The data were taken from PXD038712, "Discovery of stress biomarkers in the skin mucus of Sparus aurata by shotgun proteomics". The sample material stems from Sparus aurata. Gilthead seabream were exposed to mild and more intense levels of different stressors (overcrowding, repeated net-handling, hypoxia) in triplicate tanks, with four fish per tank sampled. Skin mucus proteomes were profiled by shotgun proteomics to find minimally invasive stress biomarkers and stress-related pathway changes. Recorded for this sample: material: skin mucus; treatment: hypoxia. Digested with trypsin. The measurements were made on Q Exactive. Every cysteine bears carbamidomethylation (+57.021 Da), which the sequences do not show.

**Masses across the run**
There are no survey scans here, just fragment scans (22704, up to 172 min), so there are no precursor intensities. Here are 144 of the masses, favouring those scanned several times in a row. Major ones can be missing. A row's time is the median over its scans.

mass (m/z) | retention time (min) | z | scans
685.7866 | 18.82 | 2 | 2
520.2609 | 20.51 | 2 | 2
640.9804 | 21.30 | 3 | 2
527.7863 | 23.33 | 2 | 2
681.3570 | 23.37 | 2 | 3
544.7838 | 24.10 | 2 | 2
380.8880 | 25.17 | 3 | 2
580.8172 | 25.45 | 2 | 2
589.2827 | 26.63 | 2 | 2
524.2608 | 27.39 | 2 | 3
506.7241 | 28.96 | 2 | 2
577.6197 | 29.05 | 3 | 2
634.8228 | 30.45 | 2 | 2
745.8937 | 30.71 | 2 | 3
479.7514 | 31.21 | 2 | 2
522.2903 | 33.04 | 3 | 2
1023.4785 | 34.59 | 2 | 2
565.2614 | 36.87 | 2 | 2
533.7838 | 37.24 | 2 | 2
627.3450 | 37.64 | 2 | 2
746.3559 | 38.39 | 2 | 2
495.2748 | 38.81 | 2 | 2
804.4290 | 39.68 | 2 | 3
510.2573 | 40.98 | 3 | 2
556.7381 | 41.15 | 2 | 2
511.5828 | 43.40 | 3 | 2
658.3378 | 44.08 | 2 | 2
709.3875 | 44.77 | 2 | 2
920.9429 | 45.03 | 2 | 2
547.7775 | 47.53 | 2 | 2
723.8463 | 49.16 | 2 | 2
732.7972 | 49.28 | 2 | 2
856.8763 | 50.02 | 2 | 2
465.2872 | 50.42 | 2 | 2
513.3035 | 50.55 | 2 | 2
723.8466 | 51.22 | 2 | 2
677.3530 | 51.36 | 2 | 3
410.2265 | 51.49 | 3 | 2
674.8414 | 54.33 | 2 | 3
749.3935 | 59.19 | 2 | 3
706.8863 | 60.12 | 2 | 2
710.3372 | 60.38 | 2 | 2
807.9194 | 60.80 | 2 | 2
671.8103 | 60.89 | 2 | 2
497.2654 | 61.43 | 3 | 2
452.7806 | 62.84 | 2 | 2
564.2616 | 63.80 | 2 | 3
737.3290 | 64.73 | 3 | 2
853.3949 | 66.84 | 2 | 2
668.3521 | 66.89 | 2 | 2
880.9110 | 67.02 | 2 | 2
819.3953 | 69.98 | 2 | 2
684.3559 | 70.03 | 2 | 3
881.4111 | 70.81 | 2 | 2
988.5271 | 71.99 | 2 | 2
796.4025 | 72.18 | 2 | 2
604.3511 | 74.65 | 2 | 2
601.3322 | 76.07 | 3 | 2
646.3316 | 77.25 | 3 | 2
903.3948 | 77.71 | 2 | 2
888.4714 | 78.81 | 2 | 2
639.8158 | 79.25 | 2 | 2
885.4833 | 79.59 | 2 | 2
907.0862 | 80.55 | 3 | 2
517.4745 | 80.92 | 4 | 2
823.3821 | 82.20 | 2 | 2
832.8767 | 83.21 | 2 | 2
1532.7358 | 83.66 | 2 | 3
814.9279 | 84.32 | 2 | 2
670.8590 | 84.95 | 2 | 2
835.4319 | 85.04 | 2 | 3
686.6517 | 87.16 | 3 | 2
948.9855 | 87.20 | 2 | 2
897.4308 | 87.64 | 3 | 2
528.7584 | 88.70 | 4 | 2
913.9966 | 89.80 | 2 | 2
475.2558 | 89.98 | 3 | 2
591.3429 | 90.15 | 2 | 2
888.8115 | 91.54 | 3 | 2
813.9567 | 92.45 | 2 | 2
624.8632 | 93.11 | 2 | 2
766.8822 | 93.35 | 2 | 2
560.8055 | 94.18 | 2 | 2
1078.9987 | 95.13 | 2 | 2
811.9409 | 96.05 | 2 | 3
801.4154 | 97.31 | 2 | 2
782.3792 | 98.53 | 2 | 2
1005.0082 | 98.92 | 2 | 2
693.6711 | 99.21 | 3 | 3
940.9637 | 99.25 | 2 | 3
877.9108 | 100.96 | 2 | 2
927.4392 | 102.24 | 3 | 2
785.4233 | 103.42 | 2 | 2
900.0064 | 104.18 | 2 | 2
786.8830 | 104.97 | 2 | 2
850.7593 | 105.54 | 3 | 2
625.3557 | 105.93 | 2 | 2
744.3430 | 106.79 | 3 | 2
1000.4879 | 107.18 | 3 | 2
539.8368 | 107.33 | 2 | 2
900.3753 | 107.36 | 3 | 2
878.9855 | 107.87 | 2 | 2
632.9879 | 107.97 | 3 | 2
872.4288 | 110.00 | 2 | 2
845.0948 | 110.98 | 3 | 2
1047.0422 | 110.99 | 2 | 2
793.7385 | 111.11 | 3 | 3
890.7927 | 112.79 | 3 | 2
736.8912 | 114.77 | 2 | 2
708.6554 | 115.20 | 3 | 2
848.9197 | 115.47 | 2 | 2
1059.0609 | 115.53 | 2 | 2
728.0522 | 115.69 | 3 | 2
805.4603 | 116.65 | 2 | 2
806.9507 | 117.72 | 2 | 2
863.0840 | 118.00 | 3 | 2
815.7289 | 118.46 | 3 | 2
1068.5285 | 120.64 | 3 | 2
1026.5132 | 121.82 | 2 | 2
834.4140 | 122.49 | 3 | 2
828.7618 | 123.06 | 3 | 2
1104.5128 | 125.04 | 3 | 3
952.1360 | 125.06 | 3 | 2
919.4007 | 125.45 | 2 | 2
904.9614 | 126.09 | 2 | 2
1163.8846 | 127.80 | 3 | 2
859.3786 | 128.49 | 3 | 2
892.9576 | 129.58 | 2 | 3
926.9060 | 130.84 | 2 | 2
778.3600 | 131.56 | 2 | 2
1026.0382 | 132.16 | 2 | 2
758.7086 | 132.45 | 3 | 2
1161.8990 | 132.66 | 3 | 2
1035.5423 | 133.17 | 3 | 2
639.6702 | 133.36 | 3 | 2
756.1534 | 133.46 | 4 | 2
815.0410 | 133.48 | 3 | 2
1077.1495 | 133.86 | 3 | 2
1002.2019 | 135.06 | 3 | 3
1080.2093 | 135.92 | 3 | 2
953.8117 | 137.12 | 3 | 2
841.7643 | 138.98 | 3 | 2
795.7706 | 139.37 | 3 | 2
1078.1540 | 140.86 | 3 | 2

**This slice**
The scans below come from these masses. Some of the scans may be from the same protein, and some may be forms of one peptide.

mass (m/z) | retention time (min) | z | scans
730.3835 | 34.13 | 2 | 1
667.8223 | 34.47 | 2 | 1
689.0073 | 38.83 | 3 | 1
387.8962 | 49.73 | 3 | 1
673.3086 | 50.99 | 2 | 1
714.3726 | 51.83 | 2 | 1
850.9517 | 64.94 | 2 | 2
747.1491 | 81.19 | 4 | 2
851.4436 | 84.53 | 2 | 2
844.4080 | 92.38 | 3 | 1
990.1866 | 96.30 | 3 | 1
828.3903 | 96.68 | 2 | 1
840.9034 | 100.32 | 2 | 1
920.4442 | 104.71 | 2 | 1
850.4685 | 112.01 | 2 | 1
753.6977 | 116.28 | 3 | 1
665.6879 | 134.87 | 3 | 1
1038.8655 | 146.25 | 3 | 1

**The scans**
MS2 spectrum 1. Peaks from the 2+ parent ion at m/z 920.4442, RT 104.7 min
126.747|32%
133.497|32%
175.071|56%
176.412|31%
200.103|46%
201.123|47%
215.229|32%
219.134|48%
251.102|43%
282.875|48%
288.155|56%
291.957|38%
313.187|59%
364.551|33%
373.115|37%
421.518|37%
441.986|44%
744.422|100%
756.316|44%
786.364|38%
Proposed sequence: unidentified

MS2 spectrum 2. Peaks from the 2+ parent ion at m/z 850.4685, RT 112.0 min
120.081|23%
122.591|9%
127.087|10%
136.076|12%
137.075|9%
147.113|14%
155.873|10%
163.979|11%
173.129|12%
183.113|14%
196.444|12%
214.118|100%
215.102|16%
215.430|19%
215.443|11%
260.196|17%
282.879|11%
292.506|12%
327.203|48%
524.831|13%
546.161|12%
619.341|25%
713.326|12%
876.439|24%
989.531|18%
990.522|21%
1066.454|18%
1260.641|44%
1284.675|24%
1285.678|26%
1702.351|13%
Proposed sequence: VNIIGDVIEQGSTNLK
ID confidence: secure
Annotation: 147.11 [y1]; 260.20 [y2]; 619.34 [y6]; 876.44 [y8]; 989.53 [y9]; 1260.64 [y12]; 214.12 [b2]; 327.20 [b3]; 215.10 [int DV]

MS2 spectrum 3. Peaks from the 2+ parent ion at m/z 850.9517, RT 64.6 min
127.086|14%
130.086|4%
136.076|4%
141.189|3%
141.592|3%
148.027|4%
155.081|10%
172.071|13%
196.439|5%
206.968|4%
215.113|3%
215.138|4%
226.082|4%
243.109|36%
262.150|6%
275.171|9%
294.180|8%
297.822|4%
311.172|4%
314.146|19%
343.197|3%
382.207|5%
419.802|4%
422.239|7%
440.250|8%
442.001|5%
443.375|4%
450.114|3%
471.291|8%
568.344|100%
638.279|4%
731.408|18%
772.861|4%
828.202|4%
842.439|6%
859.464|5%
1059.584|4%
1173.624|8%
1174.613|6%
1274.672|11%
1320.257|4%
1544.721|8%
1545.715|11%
Proposed sequence: NGAALTNSIQYPPVQK
ID confidence: secure
Annotation: 275.17 [y2]; 471.29 [y4]; 568.34 [y5]; 731.41 [y6]; 859.46 [y7]; 1059.58 [y9]; 1173.62 [y10]; 1274.67 [y11]; 172.07 [b2]; 243.11 [b3]; 314.15 [b4]; 842.44 [b9]; 130.09 [y1-NH3]; 226.08 [b3-NH3]; 215.11 [a3]; 215.14 [int LT]; 294.18 [int PPV]; 422.24 [int PPVQ]; 136.08 [imm Y]

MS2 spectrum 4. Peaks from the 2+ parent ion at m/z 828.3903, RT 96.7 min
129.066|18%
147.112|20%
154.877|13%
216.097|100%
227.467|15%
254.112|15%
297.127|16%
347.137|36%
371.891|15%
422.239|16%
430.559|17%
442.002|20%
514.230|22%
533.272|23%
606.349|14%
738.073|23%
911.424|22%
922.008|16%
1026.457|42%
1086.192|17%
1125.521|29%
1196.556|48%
Proposed sequence: TNMLAVDTMEQFQK
ID confidence: secure
Annotation: 147.11 [y1]; 422.24 [y3]; 911.42 [y7]; 1026.46 [y8]; 1125.52 [y9]; 1196.56 [y10]; 216.10 [b2]; 347.14 [b3]; 533.27 [y4-NH3]; 514.23 [b5-NH3]

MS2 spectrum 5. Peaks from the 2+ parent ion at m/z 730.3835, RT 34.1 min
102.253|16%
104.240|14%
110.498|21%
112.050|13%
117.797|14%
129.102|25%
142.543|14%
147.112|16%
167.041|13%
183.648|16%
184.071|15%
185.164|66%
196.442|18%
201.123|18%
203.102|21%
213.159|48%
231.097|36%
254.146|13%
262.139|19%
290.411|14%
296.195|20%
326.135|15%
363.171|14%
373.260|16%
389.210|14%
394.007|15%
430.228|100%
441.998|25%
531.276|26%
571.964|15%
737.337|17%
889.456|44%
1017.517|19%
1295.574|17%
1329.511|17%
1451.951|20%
Proposed sequence: VLTEQGSTITPADK
ID confidence: secure
Annotation: 147.11 [y1]; 262.14 [y2]; 430.23 [y4]; 531.28 [y5]; 889.46 [y9]; 1017.52 [y10]; 213.16 [b2]; 129.10 [y1-H2O]; 296.20 [b3-H2O]; 185.16 [a2]; 203.10 [int TE-CO]; 231.10 [int TE]

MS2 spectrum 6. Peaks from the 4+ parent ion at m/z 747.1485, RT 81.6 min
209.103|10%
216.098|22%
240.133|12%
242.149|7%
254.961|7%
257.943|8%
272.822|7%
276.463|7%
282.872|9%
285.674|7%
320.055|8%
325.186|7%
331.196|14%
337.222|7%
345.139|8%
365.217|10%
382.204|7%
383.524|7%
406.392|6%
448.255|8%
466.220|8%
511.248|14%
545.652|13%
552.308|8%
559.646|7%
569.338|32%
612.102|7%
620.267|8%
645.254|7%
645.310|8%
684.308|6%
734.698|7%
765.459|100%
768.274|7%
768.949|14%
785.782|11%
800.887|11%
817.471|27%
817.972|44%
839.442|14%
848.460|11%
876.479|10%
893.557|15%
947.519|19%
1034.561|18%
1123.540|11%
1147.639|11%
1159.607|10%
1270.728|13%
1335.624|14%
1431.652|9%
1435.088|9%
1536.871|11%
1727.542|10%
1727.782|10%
Proposed sequence: QTIQCAVTHAAGNPPAVTFQKPVPPISR
ID confidence: probable
Annotation: 569.34 [y5]; 765.46 [y7]; 893.56 [y8]; 1536.87 [y14]; 768.95 [y14^2+]; 817.47 [y15^2+]; 1159.61 [b22^2+]; 552.31 [y5-NH3]; 325.19 [b3-H2O]; 684.31 [b6-H2O]; 511.25 [b9-H2O^2+]; 1335.62 [b13-NH3]; 800.89 [b16-NH3^2+]; 209.10 [int HA]; 242.15 [int IQ]; 365.22 [int PPAV]; 817.97 [y15^2+ M+1]

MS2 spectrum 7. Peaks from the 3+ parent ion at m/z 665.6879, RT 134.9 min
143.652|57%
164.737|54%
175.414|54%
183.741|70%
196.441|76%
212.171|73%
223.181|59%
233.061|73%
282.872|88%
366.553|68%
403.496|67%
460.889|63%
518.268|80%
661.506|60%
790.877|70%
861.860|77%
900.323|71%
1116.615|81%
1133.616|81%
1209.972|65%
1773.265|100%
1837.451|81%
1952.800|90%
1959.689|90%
Proposed sequence: ARAVFSLGNTVFVDPM(+15.99)VR
ID confidence: uncertain
Annotation: 518.27 [y4]; 1116.62 [b11]; 790.88 [y14-NH3^2+]

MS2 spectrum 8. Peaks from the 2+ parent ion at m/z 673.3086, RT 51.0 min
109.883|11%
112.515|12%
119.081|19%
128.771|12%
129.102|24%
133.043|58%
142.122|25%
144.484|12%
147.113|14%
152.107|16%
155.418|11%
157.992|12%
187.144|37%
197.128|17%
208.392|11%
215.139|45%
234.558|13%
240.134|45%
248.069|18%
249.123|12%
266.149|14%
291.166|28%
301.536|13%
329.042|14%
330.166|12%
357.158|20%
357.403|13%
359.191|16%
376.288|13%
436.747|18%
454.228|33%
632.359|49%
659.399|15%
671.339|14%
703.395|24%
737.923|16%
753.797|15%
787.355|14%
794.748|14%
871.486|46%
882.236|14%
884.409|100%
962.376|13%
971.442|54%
Proposed sequence: LTCSPDFAYGSK
ID confidence: secure
Annotation: 147.11 [y1]; 291.17 [y3]; 454.23 [y4]; 787.36 [y7]; 884.41 [y8]; 971.44 [y9]; 215.14 [b2]; 129.10 [y1-H2O]; 197.13 [b2-H2O]; 357.16 [b3-H2O]; 187.14 [a2]; 133.04 [imm C(cam)]
Further peaks fit a co-eluting peptide: GSLTDPAAPSLTSK (2+, m/z 672.85): 359.19 [b4]; 632.36 [y6]; 703.40 [y7]; 871.49 [y9]

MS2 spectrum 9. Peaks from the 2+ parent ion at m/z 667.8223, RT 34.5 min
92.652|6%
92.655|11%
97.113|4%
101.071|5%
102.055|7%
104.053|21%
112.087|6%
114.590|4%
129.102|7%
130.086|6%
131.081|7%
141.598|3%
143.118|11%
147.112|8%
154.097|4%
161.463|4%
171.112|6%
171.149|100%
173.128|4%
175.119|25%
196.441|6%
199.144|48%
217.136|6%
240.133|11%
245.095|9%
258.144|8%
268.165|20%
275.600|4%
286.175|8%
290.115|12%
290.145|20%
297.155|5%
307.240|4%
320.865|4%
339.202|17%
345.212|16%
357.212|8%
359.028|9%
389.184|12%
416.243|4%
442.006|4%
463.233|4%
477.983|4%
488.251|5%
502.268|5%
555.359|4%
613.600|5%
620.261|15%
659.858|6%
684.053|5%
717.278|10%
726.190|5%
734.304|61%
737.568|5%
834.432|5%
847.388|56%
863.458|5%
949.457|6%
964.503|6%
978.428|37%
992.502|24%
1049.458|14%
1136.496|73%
Proposed sequence: VVSAMINSQDDR
ID confidence: secure
Annotation: 175.12 [y1]; 290.15 [y2]; 620.26 [y5]; 734.30 [y6]; 847.39 [y7]; 978.43 [y8]; 1049.46 [y9]; 1136.50 [y10]; 199.14 [b2]; 286.18 [b3]; 357.21 [b4]; 488.25 [b5]; 717.28 [y6-NH3]; 268.17 [b3-H2O]; 339.20 [b4-H2O]; 171.15 [a2]; 240.13 [int VSA-H2O]; 258.14 [int VSA]; 290.12 [int SAM]; 389.18 [int VSAM]; 101.07 [imm Q]; 104.05 [imm M]; 112.09 [imm R-NH3]

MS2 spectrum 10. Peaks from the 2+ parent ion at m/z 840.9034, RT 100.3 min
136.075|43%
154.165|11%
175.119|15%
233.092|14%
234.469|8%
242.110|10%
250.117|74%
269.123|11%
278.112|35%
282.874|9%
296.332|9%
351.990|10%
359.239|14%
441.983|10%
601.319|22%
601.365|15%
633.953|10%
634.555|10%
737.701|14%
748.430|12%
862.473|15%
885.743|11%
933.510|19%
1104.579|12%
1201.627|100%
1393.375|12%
Proposed sequence: NYSDPGNANFLEAIR
ID confidence: secure
Annotation: 175.12 [y1]; 359.24 [y3]; 601.37 [y5]; 748.43 [y6]; 862.47 [y7]; 933.51 [y8]; 1104.58 [y10]; 1201.63 [y11]; 601.32 [y11^2+]; 278.11 [b2]; 250.12 [a2]; 269.12 [int PGN]; 136.08 [imm Y]

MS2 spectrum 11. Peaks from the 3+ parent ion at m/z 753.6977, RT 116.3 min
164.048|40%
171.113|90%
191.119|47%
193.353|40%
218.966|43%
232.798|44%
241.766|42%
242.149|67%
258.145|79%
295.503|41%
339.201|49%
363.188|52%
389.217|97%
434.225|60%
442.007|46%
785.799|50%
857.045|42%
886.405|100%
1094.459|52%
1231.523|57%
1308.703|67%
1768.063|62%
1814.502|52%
Proposed sequence: AVAFVPISGWHGDN(+0.98)MLEASEK
ID confidence: favoured
Annotation: 363.19 [y3]; 434.23 [y4]; 1094.46 [y10]; 1231.52 [y11]; 886.41 [y16^2+]; 171.11 [b2]; 242.15 [b3]; 389.22 [b4]; 258.15 [y2-H2O]

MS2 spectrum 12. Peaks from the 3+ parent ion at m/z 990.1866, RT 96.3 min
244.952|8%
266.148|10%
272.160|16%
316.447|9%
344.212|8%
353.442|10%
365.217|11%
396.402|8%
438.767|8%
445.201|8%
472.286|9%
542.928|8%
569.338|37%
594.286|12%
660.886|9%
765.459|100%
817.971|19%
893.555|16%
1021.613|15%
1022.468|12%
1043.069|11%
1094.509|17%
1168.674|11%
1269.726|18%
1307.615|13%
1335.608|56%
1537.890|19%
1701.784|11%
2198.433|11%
Compared with scan 6, the neutral mass is about 17.03 Da lighter. The peaks in common include scan 6's y5, y7 and y8.
Proposed sequence: (-17.03)-QTIQCAVTHAAGNPPAVTFQKPVPPISR
ID confidence: probable
Annotation: 472.29 [y4]; 569.34 [y5]; 765.46 [y7]; 893.56 [y8]; 1021.61 [y9]; 1168.67 [y10]; 1269.73 [y11]; 1022.47 [b9]; 1335.61 [b13]; 438.77 [y8-NH3^2+]; 1307.62 [a13]; 266.15 [int PPA]; 272.16 [int AVT]; 365.22 [int PPAV]

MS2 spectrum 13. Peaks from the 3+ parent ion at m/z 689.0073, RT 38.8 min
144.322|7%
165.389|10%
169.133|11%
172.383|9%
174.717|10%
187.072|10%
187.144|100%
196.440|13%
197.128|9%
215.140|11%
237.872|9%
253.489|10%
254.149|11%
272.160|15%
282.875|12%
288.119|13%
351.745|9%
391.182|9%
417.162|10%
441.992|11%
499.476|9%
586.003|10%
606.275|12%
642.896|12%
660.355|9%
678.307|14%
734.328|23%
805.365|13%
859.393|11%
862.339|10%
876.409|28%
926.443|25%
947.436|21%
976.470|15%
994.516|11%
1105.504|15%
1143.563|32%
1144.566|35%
Proposed sequence: TLTGEEYKPVAAAGATGGEDK
ID confidence: probable
Annotation: 391.18 [y3]; 606.28 [y6]; 734.33 [y8]; 805.37 [y9]; 876.41 [y10]; 947.44 [y11]; 1143.56 [y13]; 215.14 [b2]; 859.39 [y10-NH3]; 197.13 [b2-H2O]; 187.14 [a2]; 187.07 [int GE]; 254.15 [int LTG-H2O]; 272.16 [int LTG]; 288.12 [int TGE]; 417.16 [int TGEE]; 1144.57 [y13 M+1]

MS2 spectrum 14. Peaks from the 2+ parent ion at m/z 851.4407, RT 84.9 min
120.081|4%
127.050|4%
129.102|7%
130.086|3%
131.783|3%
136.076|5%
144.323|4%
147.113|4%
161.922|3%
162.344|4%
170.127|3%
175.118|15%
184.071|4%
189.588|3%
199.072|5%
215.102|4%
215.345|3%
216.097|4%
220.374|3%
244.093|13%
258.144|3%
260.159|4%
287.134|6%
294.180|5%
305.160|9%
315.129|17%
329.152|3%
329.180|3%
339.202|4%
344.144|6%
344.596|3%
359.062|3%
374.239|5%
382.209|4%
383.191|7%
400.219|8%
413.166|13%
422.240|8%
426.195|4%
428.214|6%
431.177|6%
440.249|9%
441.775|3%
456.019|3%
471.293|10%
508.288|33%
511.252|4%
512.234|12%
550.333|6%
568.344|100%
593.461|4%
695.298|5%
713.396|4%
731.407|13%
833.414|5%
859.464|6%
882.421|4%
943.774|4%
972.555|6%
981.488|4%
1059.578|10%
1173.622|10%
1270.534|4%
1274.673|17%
Relative to scan 3, the neutral mass is about 0.98 Da heavier. Recurring here: that scan's y4, y5, y6, y7, y9, y10 and y11. Moved by the same mass: scan 3's b3 to 244.09, b4 to 315.13.
Proposed sequence: N(+0.98)GAALTNSIQYPPVQK
ID confidence: secure
Annotation: 147.11 [y1]; 374.24 [y3]; 471.29 [y4]; 568.34 [y5]; 731.41 [y6]; 859.46 [y7]; 972.56 [y8]; 1059.58 [y9]; 1173.62 [y10]; 1274.67 [y11]; 244.09 [b3]; 315.13 [b4]; 428.21 [b5]; 129.10 [y1-H2O]; 130.09 [y1-NH3]; 258.14 [y2-NH3]; 511.25 [b6-H2O]; 512.23 [b6-NH3]; 216.10 [a3]; 287.13 [a4]; 400.22 [a5]; 294.18 [int PPV]; 329.18 [int LTN]; 422.24 [int PPVQ]; 136.08 [imm Y]

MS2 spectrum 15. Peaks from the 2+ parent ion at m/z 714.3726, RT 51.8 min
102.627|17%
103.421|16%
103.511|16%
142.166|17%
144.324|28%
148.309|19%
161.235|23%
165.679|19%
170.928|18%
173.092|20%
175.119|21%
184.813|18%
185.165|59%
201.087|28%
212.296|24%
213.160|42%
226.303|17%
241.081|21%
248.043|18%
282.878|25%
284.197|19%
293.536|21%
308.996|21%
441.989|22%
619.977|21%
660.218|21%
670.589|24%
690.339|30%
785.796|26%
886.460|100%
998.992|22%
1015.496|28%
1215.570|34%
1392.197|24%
Proposed sequence: LVAEEPVTDVEAR
ID confidence: secure
Annotation: 175.12 [y1]; 690.34 [y6]; 886.46 [y8]; 1015.50 [y9]; 1215.57 [y11]; 213.16 [b2]; 284.20 [b3]; 185.17 [a2]

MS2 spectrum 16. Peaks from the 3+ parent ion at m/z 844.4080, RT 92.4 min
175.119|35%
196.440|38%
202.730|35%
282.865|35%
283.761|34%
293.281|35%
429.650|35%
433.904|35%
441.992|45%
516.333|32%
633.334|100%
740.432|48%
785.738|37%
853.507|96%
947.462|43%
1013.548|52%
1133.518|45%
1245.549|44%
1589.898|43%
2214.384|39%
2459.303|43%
Proposed sequence: LREVELLCQEQGEENAPFVDR
ID confidence: probable
Annotation: 175.12 [y1]; 633.33 [y5]; 947.46 [y8]; 1133.52 [y10]; 740.43 [b6]; 853.51 [b7]; 1013.55 [b8]

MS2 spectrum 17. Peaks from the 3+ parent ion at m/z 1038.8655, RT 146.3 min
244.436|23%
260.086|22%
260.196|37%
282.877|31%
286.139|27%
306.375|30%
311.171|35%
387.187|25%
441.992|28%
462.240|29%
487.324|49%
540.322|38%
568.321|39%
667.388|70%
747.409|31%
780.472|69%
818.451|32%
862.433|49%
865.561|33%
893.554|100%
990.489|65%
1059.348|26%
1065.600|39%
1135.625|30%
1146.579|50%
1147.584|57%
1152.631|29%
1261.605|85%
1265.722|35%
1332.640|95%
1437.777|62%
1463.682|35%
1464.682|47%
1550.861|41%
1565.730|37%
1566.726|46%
Proposed sequence: TRPNVVLLGDSLGDLTMADGVQDMENILK
ID confidence: secure
Annotation: 260.20 [y2]; 487.32 [y4]; 747.41 [y6]; 862.43 [y7]; 990.49 [y8]; 1146.58 [y10]; 1261.61 [y11]; 1332.64 [y12]; 1463.68 [y13]; 568.32 [b5]; 667.39 [b6]; 780.47 [b7]; 893.55 [b8]; 1065.60 [b10]; 1152.63 [b11]; 1265.72 [b12]; 1437.78 [b14]; 1550.86 [b15]; 1135.63 [b11-NH3]; 540.32 [a5]; 865.56 [a8]; 260.09 [int GDS]; 286.14 [int LGD]; 311.17 [int PNV]; 387.19 [int GDLT]; 1147.58 [y10 M+1]; 1464.68 [y13 M+1]

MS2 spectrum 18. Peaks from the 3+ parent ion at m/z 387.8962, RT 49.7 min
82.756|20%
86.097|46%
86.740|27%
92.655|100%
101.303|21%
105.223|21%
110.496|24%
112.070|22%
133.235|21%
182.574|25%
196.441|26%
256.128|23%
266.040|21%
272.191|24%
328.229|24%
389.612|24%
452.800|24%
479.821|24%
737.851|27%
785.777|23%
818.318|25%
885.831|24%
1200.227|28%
Proposed sequence: KDFIDVLRR
ID confidence: uncertain
Annotation: 272.19 [y4^2+]; 86.10 [imm L/I]

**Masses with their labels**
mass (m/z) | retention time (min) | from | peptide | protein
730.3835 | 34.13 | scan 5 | VLTEQGSTITPADK | Zgc:85932 (A0A671WES0)
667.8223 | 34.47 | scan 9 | VVSAMINSQDDR | Protein-glutamine gamma-glutamyltransferase 2 (A0A671URP0)
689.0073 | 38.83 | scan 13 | TLTGEEYKPVAAAGATGGEDK | EPRS1
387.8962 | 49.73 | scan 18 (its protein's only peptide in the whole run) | KDFIDVLRR (uncertain) | RRP15, if the peptide is right (rests on one peptide)
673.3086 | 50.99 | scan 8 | LTCSPDFAYGSK | fkbp1aa
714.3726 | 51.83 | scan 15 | LVAEEPVTDVEAR | NDUFS6
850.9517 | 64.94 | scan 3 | NGAALTNSIQYPPVQK | Ig-like domain-containing protein (A0A671USN8)
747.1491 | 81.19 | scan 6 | QTIQCAVTHAAGNPPAVTFQKPVPPISR | Ig-like domain-containing protein (A0A671USN8)
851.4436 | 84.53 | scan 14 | N(+0.98)GAALTNSIQYPPVQK | Ig-like domain-containing protein (A0A671USN8)
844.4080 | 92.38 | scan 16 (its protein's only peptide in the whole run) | LREVELLCQEQGEENAPFVDR | MAPRE2 (rests on one peptide)
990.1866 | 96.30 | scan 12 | (-17.03)-QTIQCAVTHAAGNPPAVTFQKPVPPISR | Ig-like domain-containing protein (A0A671USN8)
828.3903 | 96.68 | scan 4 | TNMLAVDTMEQFQK | EPRS1
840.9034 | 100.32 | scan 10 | NYSDPGNANFLEAIR | NSFL1C
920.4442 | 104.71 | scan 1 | unlabelled | -
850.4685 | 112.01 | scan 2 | VNIIGDVIEQGSTNLK | ADD3
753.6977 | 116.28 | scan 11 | AVAFVPISGWHGDN(+0.98)MLEASEK (uncertain) | Elongation factor 1-alpha (A0A671YTW0), if the peptide is right
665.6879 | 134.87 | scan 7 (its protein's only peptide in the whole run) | ARAVFSLGNTVFVDPM(+15.99)VR (only a guess) | RNA helicase (A0A671U2Z6), if the peptide is right (rests on one peptide)
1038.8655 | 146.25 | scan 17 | TRPNVVLLGDSLGDLTMADGVQDMENILK | NT5C3B

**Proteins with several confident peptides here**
- Scans 3, 6, 12 and 14: 2 peptides of Ig-like domain-containing protein (A0A671USN8). These scans cover residues 179-194 and 215-242 of its 582 residues.
- Scans 4 and 13: 2 peptides of Bifunctional glutamate/proline--tRNA ligase (EPRS1, A0A671YUF6). These scans cover residues 1108-1128 and 1585-1598 of its 1675 residues.